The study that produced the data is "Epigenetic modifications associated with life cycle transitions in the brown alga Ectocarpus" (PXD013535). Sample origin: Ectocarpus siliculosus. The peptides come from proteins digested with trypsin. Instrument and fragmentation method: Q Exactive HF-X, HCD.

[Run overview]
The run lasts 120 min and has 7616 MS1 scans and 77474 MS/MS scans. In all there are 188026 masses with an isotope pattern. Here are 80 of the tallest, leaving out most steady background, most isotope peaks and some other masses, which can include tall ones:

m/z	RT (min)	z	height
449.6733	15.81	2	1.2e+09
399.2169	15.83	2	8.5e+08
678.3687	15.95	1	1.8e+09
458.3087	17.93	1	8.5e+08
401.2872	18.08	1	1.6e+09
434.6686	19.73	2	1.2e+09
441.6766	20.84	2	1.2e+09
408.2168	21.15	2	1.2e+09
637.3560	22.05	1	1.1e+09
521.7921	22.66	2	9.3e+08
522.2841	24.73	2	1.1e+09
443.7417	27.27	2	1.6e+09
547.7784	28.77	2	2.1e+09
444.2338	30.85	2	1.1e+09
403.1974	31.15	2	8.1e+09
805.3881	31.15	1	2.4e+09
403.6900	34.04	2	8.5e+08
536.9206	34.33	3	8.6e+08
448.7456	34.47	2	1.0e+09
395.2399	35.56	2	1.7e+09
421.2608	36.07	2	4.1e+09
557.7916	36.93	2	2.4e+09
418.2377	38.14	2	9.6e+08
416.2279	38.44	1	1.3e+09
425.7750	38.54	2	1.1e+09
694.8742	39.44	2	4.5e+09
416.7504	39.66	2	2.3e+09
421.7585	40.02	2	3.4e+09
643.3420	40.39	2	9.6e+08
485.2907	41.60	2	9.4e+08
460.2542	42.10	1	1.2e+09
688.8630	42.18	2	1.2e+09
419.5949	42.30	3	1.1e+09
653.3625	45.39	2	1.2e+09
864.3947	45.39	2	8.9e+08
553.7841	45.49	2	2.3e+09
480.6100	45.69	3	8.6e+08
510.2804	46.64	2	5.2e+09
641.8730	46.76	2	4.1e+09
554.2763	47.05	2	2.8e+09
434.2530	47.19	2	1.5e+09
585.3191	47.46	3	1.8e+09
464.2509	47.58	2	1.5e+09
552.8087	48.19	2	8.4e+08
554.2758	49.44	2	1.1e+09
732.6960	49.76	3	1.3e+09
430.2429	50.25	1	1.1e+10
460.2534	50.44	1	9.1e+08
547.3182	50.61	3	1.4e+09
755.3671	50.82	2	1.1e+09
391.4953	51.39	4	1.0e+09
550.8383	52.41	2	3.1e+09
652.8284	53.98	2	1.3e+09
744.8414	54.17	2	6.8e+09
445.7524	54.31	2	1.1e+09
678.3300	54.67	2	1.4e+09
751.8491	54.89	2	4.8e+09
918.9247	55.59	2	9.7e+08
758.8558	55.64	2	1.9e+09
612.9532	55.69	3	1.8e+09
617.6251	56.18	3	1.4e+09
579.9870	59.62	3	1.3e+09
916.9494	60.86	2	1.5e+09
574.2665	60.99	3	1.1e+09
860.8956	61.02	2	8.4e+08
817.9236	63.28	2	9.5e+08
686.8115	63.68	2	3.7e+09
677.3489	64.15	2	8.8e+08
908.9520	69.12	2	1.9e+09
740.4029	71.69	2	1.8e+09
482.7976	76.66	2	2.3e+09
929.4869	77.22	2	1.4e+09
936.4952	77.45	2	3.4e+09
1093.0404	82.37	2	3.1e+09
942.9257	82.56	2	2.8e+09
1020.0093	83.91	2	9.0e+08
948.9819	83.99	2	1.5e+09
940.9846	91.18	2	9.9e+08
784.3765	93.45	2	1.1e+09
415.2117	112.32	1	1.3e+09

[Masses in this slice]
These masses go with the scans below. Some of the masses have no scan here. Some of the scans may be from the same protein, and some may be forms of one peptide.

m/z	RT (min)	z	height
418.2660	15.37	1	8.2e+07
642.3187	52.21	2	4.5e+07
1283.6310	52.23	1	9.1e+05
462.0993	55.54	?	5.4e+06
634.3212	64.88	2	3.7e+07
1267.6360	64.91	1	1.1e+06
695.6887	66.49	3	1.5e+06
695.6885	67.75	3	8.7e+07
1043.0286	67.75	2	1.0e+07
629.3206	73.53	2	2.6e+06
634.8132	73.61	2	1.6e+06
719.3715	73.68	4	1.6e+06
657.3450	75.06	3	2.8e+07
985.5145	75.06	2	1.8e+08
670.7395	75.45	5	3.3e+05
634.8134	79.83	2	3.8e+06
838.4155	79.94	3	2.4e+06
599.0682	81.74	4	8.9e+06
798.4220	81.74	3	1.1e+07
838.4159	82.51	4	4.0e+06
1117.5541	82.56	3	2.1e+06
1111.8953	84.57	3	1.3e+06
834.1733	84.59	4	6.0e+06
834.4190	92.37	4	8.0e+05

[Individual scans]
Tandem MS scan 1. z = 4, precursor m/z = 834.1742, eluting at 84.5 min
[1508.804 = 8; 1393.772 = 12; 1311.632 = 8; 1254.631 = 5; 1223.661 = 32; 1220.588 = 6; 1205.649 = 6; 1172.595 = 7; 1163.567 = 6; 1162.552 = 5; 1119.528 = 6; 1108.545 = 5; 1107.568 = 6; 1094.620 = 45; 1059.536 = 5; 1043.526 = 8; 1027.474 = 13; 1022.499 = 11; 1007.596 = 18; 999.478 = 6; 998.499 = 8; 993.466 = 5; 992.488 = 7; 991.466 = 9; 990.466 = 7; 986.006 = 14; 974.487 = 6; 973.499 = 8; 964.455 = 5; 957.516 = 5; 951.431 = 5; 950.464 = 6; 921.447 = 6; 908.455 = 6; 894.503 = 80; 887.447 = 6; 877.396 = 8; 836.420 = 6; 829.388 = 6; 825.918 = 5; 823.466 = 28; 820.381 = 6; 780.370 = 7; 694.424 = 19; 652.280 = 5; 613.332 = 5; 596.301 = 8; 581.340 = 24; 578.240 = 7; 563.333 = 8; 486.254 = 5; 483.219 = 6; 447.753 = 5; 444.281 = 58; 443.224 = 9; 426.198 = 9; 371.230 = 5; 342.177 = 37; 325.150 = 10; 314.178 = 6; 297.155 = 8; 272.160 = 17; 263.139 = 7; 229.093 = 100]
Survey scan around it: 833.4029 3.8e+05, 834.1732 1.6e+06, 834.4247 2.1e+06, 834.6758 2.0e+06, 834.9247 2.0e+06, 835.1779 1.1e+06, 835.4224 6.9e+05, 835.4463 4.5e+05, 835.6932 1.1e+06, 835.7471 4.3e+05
Peptide candidates:
1) NNITGLVDYMKNPTTYDGLESIAEIHPSIK | 99%
Protein: Photosystem II extrinsic protein V (psbV, D1J771)
Peak labels:
y4 444.281
y5 581.340
y6 694.424
y7 823.466
y8 894.503
y8^2+ 447.753
y9 1007.596
y10 1094.620
y11 1223.661
y13 1393.772
y14 1508.804
y18^2+ 986.006
y21^2+ 1172.595
y23^2+ 1311.632
b2 229.093
b3 342.177
b4 443.224
b6 613.332
b22^2+ 1220.588
y5-H2O 563.333
y11-H2O 1205.649
b3-NH3 325.150
b4-NH3 426.198
b5-NH3 483.219
b6-NH3 596.301
b18-H2O^2+ 990.466
a3 314.178
int ITG 272.160
int TGLV 371.230

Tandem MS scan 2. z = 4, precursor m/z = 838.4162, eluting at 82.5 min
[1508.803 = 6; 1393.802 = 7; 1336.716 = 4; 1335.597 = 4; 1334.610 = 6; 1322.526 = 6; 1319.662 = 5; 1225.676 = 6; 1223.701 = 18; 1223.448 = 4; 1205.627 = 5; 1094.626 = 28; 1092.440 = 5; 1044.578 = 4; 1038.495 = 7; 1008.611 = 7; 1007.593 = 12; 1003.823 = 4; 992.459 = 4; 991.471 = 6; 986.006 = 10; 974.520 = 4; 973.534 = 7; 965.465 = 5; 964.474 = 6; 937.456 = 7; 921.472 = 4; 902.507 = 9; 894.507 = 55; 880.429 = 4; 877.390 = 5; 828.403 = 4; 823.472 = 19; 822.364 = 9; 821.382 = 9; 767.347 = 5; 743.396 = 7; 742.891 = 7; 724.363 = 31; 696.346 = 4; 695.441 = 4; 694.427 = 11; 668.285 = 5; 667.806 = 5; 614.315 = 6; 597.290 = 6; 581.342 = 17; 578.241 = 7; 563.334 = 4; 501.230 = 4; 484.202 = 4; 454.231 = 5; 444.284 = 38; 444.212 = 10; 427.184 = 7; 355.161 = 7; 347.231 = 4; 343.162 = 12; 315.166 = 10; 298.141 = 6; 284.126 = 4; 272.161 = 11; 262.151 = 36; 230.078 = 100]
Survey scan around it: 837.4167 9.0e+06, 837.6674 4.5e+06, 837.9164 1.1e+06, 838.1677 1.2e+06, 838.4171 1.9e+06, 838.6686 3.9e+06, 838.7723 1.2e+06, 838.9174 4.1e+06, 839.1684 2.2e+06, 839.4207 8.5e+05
Compared with scan 1, this peptide measures about 16.97 Da heavier. The peaks in common include scan 1's y5, y6, y7, y8, y9, y10, y14 and y18^2+.
Peptide candidates:
1) NN[Deamidated]ITGLVDYM[Oxidation]KNPTTYDGLESIAEIHPSIK | 85%
2) N[Deamidated]NITGLVDYM[Oxidation]KNPTTYDGLESIAEIHPSIK | 15%
Protein: Photosystem II extrinsic protein V (psbV, D1J771)
Peak labels, taking the likeliest candidate:
y3 347.231
y4 444.284
y5 581.342
y6 694.427
y7 823.472
y8 894.507
y9 1007.593
y10 1094.626
y14 1508.803
y18^2+ 986.006
b2 230.078
b3 343.162
b4 444.212
b5 501.230
b6 614.315
b8 828.403
b9 991.471
y5-H2O 563.334
b4-NH3 427.184
b5-NH3 484.202
b6-NH3 597.290
a3 315.166
int ITG 272.161

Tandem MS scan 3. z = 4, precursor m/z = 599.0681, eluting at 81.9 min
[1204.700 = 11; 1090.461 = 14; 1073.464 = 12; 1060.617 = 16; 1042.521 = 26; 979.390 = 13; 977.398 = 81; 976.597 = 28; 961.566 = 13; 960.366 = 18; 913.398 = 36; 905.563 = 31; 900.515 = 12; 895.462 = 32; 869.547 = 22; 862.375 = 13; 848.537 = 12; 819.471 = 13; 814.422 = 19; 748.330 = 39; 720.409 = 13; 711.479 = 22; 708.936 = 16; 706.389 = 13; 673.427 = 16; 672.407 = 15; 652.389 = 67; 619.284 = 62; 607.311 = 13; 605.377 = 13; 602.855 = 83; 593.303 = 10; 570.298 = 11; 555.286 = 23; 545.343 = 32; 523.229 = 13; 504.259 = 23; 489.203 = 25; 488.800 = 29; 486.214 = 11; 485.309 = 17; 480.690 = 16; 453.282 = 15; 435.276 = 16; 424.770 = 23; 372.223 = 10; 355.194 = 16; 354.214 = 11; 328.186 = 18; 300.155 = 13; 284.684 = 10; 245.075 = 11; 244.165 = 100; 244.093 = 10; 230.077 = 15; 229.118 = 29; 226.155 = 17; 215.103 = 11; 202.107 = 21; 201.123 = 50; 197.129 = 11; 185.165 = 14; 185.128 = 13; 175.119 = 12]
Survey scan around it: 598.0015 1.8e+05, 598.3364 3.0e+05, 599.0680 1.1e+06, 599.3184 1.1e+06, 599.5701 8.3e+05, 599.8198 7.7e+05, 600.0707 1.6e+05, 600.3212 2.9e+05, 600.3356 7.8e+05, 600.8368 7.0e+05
Peptide candidates:
1) M[Oxidation]RSLDENDLVDIAGHILLQPK | 99%
Protein: Photosystem II extrinsic protein V (psbV, D1J771)
Peak labels:
y2 244.165
y3 372.223
y4 485.309
y6 711.479
y7 848.537
y7^2+ 424.770
y8 905.563
y8^2+ 453.282
y9 976.597
y9^2+ 488.800
y10^2+ 545.343
y11 1204.700
y11^2+ 602.855
y12^2+ 652.389
y13^2+ 708.936
b4 504.259
b5 619.284
b6 748.330
b7 862.375
b8 977.398
b8^2+ 489.203
y2-H2O 226.155
y3-H2O 354.214
y3-NH3 355.194
b5-CH4SO 555.286
b8-CH4SO 913.398
b8-NH3 960.366
b8-NH3^2+ 480.690
b9-NH3 1073.464
int IA 185.128
int SL 201.123
int VD 215.103
int LD 229.118
int ND 230.077
int EN 244.093
int DE 245.075
int DIA 300.155
int DLV 328.186

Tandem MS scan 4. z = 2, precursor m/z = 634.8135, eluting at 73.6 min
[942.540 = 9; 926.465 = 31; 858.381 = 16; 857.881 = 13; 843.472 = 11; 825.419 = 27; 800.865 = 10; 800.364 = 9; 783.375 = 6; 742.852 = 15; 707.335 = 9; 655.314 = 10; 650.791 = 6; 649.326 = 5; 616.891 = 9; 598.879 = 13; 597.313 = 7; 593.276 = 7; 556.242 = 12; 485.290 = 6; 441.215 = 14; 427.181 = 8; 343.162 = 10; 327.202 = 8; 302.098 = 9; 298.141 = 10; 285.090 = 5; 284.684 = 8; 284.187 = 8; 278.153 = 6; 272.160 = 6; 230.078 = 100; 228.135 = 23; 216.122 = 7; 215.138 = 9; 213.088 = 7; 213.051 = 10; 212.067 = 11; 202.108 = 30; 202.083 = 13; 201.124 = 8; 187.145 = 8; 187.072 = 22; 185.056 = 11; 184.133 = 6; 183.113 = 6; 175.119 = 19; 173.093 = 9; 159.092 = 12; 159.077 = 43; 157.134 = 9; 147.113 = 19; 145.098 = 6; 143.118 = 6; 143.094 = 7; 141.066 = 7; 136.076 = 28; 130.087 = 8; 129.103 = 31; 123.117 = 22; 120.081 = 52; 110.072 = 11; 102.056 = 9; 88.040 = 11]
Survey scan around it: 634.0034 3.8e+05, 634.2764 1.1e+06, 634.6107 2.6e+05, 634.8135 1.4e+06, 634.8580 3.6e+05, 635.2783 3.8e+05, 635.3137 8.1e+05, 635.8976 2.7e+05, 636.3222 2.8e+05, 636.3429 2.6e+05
Peptide candidates:
1) NN[Deamidated]ITGLVDYMK | 55%
2) N[Deamidated]NITGLVDYMK | 40%
Protein: Photosystem II extrinsic protein V (psbV, D1J771)
Peak labels, taking the likeliest candidate:
y1 147.113
y2 278.153
y3 441.215
y4 556.242
y5 655.314
y7 825.419
y8 926.465
b2 230.078
b3 343.162
y1-H2O 129.103
y1-NH3 130.087
b2-H2O 212.067
b2-NH3 213.051
b4-NH3 427.181
a2 202.083
int ITG 272.160
D immonium 88.040
Y immonium 136.076

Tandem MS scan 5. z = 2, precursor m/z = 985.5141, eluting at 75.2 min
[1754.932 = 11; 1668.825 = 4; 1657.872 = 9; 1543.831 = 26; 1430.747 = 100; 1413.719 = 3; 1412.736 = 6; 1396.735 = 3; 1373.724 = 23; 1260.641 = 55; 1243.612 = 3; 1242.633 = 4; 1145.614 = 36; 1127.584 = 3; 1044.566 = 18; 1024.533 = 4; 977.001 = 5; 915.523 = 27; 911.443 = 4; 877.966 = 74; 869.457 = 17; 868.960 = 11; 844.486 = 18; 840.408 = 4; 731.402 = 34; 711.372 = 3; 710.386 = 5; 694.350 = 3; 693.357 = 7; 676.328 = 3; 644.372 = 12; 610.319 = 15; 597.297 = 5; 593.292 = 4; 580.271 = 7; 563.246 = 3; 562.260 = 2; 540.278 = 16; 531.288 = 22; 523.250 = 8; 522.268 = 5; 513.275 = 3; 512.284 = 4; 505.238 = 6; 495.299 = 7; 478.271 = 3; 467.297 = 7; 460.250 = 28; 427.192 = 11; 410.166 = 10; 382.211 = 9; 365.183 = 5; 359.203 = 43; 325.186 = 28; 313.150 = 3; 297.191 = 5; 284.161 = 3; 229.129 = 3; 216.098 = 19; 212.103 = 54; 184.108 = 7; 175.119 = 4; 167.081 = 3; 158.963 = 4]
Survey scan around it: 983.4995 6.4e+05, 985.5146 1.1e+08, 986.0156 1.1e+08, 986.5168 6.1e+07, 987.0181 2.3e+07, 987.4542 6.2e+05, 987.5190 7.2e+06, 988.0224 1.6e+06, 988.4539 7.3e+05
Peptide candidates:
1) TNPNLGLDTEALSLATPSR | 99%
Protein: Photosystem II extrinsic protein V (psbV, D1J771)
Peak labels:
y1 175.119
y3 359.203
y4 460.250
y5 531.288
y6 644.372
y7 731.402
y8 844.486
y9 915.523
y10 1044.566
y11 1145.614
y12 1260.641
y13 1373.724
y14 1430.747
y15 1543.831
y16 1657.872
y17 1754.932
y17^2+ 877.966
b2 216.098
b3 313.150
b4 427.192
b5 540.278
b6 597.297
b7 710.386
y5-H2O 513.275
y12-H2O 1242.633
y12-NH3 1243.612
y14-H2O 1412.736
y14-NH3 1413.719
y17-H2O^2+ 868.960
y17-NH3^2+ 869.457
b4-NH3 410.166
b5-H2O 522.268
b5-NH3 523.250
b6-NH3 580.271
b7-NH3 693.357
a5 512.284
p-NH3^2+ 977.001
int NP-CO 184.108
int NP 212.103
int PNL 325.186
int PNLG 382.211
int PNLGLD 610.319

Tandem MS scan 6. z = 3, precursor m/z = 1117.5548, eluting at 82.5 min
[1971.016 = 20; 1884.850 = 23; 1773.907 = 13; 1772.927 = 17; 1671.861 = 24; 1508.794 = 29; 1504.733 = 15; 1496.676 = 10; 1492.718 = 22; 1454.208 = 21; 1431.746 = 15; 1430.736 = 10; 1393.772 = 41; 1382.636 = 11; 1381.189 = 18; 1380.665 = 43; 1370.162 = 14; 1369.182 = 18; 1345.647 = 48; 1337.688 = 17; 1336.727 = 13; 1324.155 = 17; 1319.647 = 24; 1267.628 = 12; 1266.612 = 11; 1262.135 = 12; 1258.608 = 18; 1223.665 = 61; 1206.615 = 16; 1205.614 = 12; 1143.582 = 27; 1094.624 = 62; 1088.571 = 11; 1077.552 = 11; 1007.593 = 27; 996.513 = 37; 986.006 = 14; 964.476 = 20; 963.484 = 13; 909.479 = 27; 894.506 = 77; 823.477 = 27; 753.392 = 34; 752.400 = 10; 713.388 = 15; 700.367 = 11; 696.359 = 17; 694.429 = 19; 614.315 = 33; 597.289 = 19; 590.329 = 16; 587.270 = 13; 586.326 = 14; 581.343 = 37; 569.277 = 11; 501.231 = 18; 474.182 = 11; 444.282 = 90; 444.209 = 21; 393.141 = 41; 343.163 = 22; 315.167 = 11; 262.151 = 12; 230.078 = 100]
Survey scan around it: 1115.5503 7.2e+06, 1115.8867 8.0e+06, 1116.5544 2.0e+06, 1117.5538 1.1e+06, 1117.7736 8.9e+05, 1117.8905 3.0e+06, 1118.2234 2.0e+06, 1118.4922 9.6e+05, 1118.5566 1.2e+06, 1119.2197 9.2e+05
Same neutral mass as scan 2, at another charge and at about the same time. The peaks in common include scan 2's y5, y6, y7, y8, y9, y10, y14 and y18^2+.
Peptide candidates:
1) NN[Deamidated]ITGLVDYM[Oxidation]KNPTTYDGLESIAEIHPSIK | 85%
2) N[Deamidated]NITGLVDYM[Oxidation]KNPTTYDGLESIAEIHPSIK | 10%
Protein: Photosystem II extrinsic protein V (psbV, D1J771)
Peak labels, taking the likeliest candidate:
y4 444.282
y5 581.343
y6 694.429
y7 823.477
y8 894.506
y9 1007.593
y10 1094.624
y11 1223.665
y13 1393.772
y14 1508.794
y15 1671.861
y16 1772.927
y18 1971.016
y18^2+ 986.006
y22^2+ 1262.135
y23^2+ 1319.647
y24^2+ 1369.182
y27^2+ 1504.733
b2 230.078
b3 343.163
b4 444.209
b5 501.231
b6 614.315
b7 713.388
b11 1266.612
b12 1380.665
b26^2+ 1454.208
b6-NH3 597.289
b7-NH3 696.359
a3 315.167
a6 586.326

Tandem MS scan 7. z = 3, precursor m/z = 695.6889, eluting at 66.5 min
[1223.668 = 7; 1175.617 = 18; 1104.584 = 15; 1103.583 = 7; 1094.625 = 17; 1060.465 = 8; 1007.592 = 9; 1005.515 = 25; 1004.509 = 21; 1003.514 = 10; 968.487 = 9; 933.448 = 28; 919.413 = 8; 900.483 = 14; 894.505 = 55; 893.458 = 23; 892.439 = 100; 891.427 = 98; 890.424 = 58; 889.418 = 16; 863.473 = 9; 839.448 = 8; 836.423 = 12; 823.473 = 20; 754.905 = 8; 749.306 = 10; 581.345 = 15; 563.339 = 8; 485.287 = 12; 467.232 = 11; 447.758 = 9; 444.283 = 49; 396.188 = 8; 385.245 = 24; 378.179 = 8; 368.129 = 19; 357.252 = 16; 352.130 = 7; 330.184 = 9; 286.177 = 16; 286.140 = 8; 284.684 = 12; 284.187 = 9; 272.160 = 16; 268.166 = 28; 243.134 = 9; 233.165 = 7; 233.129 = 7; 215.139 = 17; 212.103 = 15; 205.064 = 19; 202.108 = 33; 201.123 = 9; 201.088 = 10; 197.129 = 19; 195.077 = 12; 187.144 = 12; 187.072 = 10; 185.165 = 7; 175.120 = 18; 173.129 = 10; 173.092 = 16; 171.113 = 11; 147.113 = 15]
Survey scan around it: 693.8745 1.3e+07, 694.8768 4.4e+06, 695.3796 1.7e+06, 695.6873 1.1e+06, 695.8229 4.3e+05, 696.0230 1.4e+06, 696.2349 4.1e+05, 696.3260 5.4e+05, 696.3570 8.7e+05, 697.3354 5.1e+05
Against scan 1, this peptide measures about 1248.62 Da lighter. Shared peaks include scan 1's y4, y5, y7, y8, y8^2+, y9, y10 and y11.
Peptide candidates:
1) NPTTYDGLESIAEIHPSIK | 99%
Protein: Photosystem II extrinsic protein V (psbV, D1J771)
Peak labels:
y1 147.113
y4 444.283
y5 581.345
y7 823.473
y8 894.505
y8^2+ 447.758
y9 1007.592
y10 1094.625
y11 1223.668
y14^2+ 754.905
b2 212.103
b7 749.306
b2-NH3 195.077
b4-H2O 396.188
b10-H2O 1060.465
int SIA 272.160
int DGL 286.140

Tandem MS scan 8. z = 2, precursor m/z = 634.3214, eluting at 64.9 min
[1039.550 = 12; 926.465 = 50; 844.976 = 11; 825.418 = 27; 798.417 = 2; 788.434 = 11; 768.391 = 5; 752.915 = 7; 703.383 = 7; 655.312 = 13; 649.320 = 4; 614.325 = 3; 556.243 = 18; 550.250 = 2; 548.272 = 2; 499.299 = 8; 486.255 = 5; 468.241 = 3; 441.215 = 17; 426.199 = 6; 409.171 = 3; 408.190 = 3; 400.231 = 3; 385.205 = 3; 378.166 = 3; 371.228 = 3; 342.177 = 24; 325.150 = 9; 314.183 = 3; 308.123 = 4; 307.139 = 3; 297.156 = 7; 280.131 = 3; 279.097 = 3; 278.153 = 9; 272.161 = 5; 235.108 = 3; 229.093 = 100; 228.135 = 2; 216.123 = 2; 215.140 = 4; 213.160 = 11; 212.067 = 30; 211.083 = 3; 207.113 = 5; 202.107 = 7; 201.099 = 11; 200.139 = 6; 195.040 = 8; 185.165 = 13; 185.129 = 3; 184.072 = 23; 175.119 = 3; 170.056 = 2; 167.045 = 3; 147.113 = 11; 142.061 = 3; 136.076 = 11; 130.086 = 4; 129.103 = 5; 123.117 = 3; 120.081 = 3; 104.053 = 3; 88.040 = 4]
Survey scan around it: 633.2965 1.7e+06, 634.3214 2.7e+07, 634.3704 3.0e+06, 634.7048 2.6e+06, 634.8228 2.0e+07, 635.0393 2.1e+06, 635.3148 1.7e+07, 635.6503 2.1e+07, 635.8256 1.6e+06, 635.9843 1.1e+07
Peptide candidates:
1) NNITGLVDYMK | 99%
Protein: Photosystem II extrinsic protein V (psbV, D1J771)
Peak labels:
y1 147.113
y2 278.153
y3 441.215
y4 556.243
y5 655.312
y6 768.391
y7 825.418
y8 926.465
y9 1039.550
b2 229.093
b3 342.177
y1-H2O 129.103
y1-NH3 130.086
b2-H2O 211.083
b2-NH3 212.067
b3-NH3 325.150
b4-NH3 426.199
a2 201.099
a3 314.183
int LV-CO 185.165
int NI-CO 200.139
int LV 213.160
int IT 215.140
int NI 228.135
int ITG 272.161
int DY 279.097
int TGLV 371.228
int VDY 378.166
int GLVD 385.205
D immonium 88.040
M immonium 104.053
Y immonium 136.076

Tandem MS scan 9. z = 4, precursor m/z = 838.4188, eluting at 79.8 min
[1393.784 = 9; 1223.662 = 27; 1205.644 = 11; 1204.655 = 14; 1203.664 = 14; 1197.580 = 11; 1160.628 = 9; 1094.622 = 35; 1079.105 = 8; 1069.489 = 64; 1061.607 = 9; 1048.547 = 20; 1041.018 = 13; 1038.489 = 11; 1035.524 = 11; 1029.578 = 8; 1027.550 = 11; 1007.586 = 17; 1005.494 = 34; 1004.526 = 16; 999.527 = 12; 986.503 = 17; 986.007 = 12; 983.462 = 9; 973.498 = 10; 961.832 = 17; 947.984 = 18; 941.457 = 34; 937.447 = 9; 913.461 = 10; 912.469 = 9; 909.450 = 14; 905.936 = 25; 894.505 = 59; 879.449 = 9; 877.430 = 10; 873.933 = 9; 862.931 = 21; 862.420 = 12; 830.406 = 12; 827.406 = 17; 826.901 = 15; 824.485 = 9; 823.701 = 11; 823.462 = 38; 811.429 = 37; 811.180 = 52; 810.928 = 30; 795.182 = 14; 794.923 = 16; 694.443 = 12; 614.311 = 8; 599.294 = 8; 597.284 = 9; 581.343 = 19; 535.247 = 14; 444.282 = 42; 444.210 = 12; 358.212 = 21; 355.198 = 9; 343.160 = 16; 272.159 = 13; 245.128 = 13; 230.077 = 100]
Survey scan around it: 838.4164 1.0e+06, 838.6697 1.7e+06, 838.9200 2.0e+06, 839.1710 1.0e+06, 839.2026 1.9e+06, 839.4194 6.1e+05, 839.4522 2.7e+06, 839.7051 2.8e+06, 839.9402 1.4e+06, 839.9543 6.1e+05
Same neutral mass as scan 6, at another charge, but 3 min earlier. Shared peaks include that scan's y5, y7, y8, y9, y10, y11, y13 and y18^2+.
Peptide candidates:
1) NN[Deamidated]ITGLVDYM[Oxidation]KNPTTYDGLESIAEIHPSIK | 60%
2) N[Deamidated]NITGLVDYM[Oxidation]KNPTTYDGLESIAEIHPSIK | 30%
Protein: Photosystem II extrinsic protein V (psbV, D1J771)
Peak labels, taking the likeliest candidate:
y4 444.282
y5 581.343
y7 823.462
y8 894.505
y9 1007.586
y10 1094.622
y11 1223.662
y13 1393.784
y18^2+ 986.007
b2 230.077
b3 343.160
b4 444.210
b6 614.311
y11-H2O 1205.644
b6-NH3 597.284
int ITG 272.159
y18^2+ isotope 986.503

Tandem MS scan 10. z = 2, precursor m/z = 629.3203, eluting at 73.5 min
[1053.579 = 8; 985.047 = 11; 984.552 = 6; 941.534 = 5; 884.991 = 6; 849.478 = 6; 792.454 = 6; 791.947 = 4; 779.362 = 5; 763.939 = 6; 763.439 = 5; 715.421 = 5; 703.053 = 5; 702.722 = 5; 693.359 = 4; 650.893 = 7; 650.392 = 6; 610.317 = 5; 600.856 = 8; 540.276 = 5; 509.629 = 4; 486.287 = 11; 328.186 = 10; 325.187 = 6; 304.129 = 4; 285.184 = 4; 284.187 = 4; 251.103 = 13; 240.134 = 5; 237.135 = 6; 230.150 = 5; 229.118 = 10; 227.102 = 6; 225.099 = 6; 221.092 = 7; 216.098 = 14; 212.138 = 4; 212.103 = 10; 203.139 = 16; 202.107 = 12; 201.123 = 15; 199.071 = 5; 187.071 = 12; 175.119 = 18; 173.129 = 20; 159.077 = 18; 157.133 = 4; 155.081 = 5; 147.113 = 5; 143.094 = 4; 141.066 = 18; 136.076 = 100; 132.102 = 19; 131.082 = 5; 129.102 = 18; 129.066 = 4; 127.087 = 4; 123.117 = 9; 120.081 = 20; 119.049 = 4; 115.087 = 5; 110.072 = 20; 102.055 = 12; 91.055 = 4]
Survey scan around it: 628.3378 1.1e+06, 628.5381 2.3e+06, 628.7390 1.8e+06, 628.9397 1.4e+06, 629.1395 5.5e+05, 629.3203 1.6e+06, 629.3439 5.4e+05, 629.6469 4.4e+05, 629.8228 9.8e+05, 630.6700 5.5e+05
Relative to scan 5, the neutral mass is about 712.39 Da lighter. Shared peaks include that scan's b2 and b5. Moved by the same mass: scan 5's y8 to 132.102 (y1 here), y9 to 203.139 (y2 here).
Peptide candidates:
1) TNPNLGLDTEAL | 75%
2) none of these | 25%
Protein: Photosystem II extrinsic protein V (psbV, D1J771), if the peptide is right
Peak labels:
y1 132.102
y2 203.139
b2 216.098
b5 540.276
b2-NH3 199.071
b7-NH3 693.359
E immonium 102.055

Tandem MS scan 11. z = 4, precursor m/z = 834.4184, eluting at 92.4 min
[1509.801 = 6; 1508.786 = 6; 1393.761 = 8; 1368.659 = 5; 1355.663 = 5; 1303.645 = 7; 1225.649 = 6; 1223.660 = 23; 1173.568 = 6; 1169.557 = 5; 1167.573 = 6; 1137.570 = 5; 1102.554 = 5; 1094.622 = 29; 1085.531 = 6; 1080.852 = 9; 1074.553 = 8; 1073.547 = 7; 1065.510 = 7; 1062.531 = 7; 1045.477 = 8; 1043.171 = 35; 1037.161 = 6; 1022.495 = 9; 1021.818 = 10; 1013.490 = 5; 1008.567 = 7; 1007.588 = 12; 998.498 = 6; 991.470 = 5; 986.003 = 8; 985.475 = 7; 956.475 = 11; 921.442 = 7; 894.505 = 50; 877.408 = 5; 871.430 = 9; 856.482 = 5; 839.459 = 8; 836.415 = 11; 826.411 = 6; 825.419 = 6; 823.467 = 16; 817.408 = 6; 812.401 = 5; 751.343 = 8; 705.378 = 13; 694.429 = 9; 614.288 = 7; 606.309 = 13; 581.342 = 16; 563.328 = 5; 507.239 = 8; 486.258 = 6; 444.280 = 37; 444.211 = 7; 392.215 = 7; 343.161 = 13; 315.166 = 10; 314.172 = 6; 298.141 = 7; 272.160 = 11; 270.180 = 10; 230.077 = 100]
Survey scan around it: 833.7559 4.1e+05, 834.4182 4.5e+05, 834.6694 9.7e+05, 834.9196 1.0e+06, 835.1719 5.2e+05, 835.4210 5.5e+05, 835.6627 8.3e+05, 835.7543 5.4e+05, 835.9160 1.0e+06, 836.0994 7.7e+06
Against scan 1, the neutral mass is about 0.98 Da heavier. The peaks in common include scan 1's y7, y8, y9, y10, y11, y13, y14 and y18^2+. Shifted by that mass: scan 1's b2 to 230.077, b3 to 343.161, b4 to 444.211.
Peptide candidates:
1) NN[Deamidated]ITGLVDYMKNPTTYDGLESIAEIHPSIK | 50%
2) N[Deamidated]NITGLVDYMKNPTTYDGLESIAEIHPSIK | 45%
Protein: Photosystem II extrinsic protein V (psbV, D1J771)
Peak labels, taking the likeliest candidate:
y4 444.280
y5 581.342
y6 694.429
y7 823.467
y8 894.505
y9 1007.588
y10 1094.622
y11 1223.660
y13 1393.761
y14 1508.786
y18^2+ 986.003
y22^3+ 836.415
b2 230.077
b3 343.161
b4 444.211
b9 991.470
y5-H2O 563.328
b25-H2O^2+ 1368.659
a3 315.166
int GLV 270.180
int ITG 272.160
int IAE 314.172
y14 isotope 1509.801

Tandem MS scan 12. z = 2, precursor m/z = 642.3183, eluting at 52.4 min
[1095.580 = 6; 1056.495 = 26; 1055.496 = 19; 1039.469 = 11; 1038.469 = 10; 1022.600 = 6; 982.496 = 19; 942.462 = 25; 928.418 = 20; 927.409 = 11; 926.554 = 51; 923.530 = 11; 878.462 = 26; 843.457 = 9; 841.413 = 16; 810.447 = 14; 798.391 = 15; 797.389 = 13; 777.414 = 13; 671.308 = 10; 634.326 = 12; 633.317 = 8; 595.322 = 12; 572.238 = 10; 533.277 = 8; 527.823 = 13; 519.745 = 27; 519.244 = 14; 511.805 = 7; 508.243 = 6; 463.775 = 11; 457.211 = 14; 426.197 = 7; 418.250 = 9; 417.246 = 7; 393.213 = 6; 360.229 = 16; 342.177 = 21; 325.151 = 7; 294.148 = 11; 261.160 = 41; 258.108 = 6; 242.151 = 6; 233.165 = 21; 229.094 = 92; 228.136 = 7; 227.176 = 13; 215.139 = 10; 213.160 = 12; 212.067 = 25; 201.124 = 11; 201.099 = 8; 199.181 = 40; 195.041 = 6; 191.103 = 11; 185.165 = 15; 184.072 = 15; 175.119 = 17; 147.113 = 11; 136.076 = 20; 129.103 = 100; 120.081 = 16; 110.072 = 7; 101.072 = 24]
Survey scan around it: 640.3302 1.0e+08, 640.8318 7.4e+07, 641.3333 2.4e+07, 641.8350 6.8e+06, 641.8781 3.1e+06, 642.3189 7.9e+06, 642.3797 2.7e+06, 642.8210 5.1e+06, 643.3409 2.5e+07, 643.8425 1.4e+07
Relative to scan 8, the neutral mass is about 15.99 Da heavier. Recurring here: that scan's b2, b3 and y1. Shifted by that mass: scan 8's y2 to 294.148, y3 to 457.211, y4 to 572.238, y5 to 671.308, y7 to 841.413.
Peptide candidates:
1) NNITGLVDYM[Oxidation]K | 99%
Protein: Photosystem II extrinsic protein V (psbV, D1J771)
Peak labels:
y1 147.113
y2 294.148
y3 457.211
y4 572.238
y5 671.308
y7 841.413
y8 942.462
b2 229.094
b3 342.177
y1-H2O 129.103
y3-CH4SO 393.213
y4-CH4SO 508.243
y7-CH4SO 777.414
y8-CH4SO 878.462
b2-NH3 212.067
b3-NH3 325.151
b4-NH3 426.197
b6-H2O 595.322
a2 201.099
p-H2O^2+ 633.317
Y immonium 136.076

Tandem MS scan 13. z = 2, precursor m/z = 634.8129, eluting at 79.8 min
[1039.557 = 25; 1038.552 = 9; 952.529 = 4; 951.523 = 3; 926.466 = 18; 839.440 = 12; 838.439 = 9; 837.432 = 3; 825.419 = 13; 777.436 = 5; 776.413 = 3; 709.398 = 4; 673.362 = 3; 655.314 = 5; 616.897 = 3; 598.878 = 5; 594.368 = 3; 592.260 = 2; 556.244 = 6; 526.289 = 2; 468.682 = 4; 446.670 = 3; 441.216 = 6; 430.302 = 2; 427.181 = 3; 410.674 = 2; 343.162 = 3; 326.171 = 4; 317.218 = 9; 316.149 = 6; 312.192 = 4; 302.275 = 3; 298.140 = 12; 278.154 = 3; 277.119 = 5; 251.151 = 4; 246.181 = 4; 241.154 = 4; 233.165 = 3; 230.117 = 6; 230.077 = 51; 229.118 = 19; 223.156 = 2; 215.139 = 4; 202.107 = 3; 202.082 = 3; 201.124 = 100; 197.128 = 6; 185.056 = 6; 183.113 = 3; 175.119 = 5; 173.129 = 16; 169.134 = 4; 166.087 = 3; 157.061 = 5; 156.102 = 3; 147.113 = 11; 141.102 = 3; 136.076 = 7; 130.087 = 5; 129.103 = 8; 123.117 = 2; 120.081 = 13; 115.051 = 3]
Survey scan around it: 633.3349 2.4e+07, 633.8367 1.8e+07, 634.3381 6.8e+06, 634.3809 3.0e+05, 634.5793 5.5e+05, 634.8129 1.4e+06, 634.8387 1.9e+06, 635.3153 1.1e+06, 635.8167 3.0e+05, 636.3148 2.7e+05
Against scan 8, the neutral mass is about 0.98 Da heavier. The peaks in common include that scan's y1, y2, y3, y4, y5, y7, y8 and y9. Moved by the same mass: that scan's b2 to 230.077, b3 to 343.162.
Peptide candidates:
1) NN[Deamidated]ITGLVDYMK | 85%
2) N[Deamidated]NITGLVDYMK | 15%
Protein: Photosystem II extrinsic protein V (psbV, D1J771)
Peak labels, taking the likeliest candidate:
y1 147.113
y2 278.154
y3 441.216
y4 556.244
y5 655.314
y7 825.419
y8 926.466
y9 1039.557
b2 230.077
b3 343.162
y1-H2O 129.103
y1-NH3 130.087
b4-NH3 427.181
a2 202.082
Y immonium 136.076

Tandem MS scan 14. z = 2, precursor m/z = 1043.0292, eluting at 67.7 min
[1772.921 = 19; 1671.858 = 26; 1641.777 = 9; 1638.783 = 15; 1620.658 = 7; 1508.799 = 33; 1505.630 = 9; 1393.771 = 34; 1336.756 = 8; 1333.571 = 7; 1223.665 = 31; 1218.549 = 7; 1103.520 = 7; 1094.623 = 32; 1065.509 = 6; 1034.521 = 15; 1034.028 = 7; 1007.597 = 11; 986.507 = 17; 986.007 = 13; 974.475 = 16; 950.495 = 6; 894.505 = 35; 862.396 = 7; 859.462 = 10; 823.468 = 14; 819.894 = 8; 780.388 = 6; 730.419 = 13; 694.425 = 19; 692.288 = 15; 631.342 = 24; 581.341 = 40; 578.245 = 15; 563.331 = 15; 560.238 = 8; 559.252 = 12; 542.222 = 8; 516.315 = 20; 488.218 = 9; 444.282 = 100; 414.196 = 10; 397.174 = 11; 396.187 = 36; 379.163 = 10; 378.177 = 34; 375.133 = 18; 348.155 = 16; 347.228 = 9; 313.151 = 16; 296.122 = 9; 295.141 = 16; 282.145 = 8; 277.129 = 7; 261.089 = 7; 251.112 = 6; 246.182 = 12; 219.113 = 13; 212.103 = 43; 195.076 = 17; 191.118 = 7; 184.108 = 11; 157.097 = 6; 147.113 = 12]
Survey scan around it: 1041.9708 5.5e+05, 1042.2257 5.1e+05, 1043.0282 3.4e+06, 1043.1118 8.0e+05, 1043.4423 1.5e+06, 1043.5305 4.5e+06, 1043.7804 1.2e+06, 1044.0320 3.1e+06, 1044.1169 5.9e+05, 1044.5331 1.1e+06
Same neutral mass as scan 7, at another charge. Recurring here: that scan's y1, y4, y5, y7, y8, y9, y10 and y11.
Peptide candidates:
1) NPTTYDGLESIAEIHPSIK | 99%
Protein: Photosystem II extrinsic protein V (psbV, D1J771)
Peak labels:
y1 147.113
y3 347.228
y4 444.282
y5 581.341
y6 694.425
y7 823.468
y8 894.505
y9 1007.597
y10 1094.623
y11 1223.665
y12 1336.756
y13 1393.771
y14 1508.799
y15 1671.858
y16 1772.921
y18^2+ 986.007
b2 212.103
b3 313.151
b4 414.196
b6 692.288
b8 862.396
b15 1641.777
y5-H2O 563.331
b2-NH3 195.076
b3-H2O 295.141
b3-NH3 296.122
b4-H2O 396.187
b4-NH3 397.174
b5-H2O 559.252
b5-NH3 560.238
a2 184.108
p-H2O^2+ 1034.028
p-NH3^2+ 1034.521
int PTTYD 578.245
y18^2+ isotope 986.507
Apparently also in the isolation window: MENLYTGQGVGVEEDGDDDEDEVDGNVVK, charge 3, m/z 1043.11; its peaks: y2 246.182, b2 261.089, b3 375.133, b4 488.218, y5 516.315, y6 631.342, y9 974.475, y10 1103.520, y11 1218.549, y12 1333.571, y14 1505.630, y15 1620.658

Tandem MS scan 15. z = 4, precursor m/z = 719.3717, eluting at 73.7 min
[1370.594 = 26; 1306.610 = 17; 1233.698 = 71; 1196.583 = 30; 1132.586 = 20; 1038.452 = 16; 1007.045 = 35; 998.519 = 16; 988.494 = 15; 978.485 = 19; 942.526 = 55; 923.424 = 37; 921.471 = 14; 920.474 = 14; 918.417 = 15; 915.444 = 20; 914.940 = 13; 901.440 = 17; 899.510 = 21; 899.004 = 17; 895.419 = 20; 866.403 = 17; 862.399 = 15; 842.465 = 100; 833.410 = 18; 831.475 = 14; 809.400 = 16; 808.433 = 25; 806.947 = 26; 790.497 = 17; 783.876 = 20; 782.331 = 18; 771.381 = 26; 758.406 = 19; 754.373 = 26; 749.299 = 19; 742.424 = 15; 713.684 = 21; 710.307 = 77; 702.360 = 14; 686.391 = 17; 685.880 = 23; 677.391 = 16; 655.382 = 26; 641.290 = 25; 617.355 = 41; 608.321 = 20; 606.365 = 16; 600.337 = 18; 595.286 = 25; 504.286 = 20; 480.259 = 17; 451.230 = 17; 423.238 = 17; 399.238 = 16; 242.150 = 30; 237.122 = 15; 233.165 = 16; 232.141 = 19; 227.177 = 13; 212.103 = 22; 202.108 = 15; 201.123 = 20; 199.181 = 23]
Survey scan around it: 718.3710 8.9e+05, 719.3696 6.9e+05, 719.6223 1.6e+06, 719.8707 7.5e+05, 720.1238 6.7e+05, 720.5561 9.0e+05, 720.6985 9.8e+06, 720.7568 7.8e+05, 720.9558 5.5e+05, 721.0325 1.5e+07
Relative to scan 7, this peptide measures about 789.41 Da heavier. The peaks in common include that scan's b2. Shifted by that mass, divided by the ion's charge: scan 7's y4 to 1233.698 (y11 here), y8^2+ to 842.465 (y15^2+ here).
Peptide candidates:
1) NPTTYDGLESIAEIHPSIKSANIFTR | 90%
Protein: Photosystem II extrinsic protein V (psbV, D1J771)
Peak labels:
y3 423.238
y7 808.433
y11 1233.698
y11^2+ 617.355
y12^2+ 685.880
y13^2+ 742.424
y14^2+ 806.947
y15^2+ 842.465
y16^2+ 899.004
y17^2+ 942.526
y18^2+ 1007.045
b2 212.103
b8 862.399
y18-NH3^2+ 998.519
int AEIH 451.230
y16^2+ isotope 899.510

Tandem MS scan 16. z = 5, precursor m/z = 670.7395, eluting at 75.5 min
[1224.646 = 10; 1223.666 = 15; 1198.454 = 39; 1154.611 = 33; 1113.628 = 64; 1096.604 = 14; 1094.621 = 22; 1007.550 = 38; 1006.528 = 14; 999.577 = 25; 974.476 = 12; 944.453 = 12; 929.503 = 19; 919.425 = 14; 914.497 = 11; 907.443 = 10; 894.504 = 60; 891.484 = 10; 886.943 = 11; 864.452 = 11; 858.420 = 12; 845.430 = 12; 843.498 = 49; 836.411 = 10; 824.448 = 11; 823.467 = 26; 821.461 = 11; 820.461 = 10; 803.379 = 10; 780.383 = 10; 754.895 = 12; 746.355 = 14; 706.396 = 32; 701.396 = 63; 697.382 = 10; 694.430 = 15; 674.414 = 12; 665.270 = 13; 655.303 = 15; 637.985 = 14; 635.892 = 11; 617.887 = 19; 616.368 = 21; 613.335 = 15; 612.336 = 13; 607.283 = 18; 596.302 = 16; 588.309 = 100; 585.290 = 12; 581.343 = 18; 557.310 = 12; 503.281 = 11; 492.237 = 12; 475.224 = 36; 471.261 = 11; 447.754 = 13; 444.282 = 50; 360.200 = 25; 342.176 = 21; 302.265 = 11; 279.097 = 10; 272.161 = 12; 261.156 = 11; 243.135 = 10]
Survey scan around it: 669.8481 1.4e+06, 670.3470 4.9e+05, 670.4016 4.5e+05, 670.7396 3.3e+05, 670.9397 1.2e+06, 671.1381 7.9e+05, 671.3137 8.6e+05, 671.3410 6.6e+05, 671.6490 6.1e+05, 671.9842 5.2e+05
Relative to scan 2, the neutral mass is about 0.97 Da lighter. The peaks in common include that scan's y4, y5, y6, y7, y8 and y10. Moved by the same mass: scan 2's b6 to 613.335.
Peptide candidates:
1) NNITGLVDYM[Oxidation]KNPTTYDGLESIAEIHPSIK | 90%
Protein: Photosystem II extrinsic protein V (psbV, D1J771)
Peak labels:
y4 444.282
y5 581.343
y6 694.430
y7 823.467
y8 894.504
y8^2+ 447.754
y10 1094.621
y11 1223.666
y11^2+ 612.336
y13^2+ 697.382
y14^2+ 754.895
y16^2+ 886.943
b3 342.176
b6 613.335
b6-NH3 596.302
b14-H2O^2+ 780.383
int ITG 272.161

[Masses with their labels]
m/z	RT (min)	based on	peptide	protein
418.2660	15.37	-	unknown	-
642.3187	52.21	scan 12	NNITGLVDYM[Oxidation]K	psbV
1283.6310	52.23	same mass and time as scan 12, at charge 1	NNITGLVDYM[Oxidation]K	psbV
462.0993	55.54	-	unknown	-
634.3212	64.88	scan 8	NNITGLVDYMK	psbV
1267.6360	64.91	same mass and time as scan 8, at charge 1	NNITGLVDYMK	psbV
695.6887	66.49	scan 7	NPTTYDGLESIAEIHPSIK	psbV
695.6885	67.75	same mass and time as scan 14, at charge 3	NPTTYDGLESIAEIHPSIK	psbV
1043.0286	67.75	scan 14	NPTTYDGLESIAEIHPSIK	psbV
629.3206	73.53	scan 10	TNPNLGLDTEAL (uncertain)	psbV, if the peptide is right
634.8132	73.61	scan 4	NN[Deamidated]ITGLVDYMK (site uncertain)	psbV
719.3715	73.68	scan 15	NPTTYDGLESIAEIHPSIKSANIFTR	psbV
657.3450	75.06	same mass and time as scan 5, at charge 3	TNPNLGLDTEALSLATPSR	psbV
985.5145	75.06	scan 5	TNPNLGLDTEALSLATPSR	psbV
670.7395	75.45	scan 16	NNITGLVDYM[Oxidation]KNPTTYDGLESIAEIHPSIK	psbV
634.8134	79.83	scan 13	NN[Deamidated]ITGLVDYMK (site uncertain)	psbV
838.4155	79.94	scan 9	NN[Deamidated]ITGLVDYM[Oxidation]KNPTTYDGLESIAEIHPSIK (site uncertain)	psbV
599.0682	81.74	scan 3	M[Oxidation]RSLDENDLVDIAGHILLQPK	psbV
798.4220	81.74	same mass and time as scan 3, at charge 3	M[Oxidation]RSLDENDLVDIAGHILLQPK	psbV
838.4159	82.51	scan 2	NN[Deamidated]ITGLVDYM[Oxidation]KNPTTYDGLESIAEIHPSIK (site uncertain)	psbV
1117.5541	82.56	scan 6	NN[Deamidated]ITGLVDYM[Oxidation]KNPTTYDGLESIAEIHPSIK (site uncertain)	psbV
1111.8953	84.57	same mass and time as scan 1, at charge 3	NNITGLVDYMKNPTTYDGLESIAEIHPSIK	psbV
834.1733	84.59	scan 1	NNITGLVDYMKNPTTYDGLESIAEIHPSIK	psbV
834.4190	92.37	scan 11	NN[Deamidated]ITGLVDYMKNPTTYDGLESIAEIHPSIK (site uncertain)	psbV

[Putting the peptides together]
- Scans 1, 2, 3, 4, 5, 6, 7, 8, 9, 11, 12, 13, 14, 15 and 16: 6 peptides of Photosystem II extrinsic protein V (psbV, D1J771). These scans cover residues 72-148 of its 161 residues. Scan 10 may belong here too.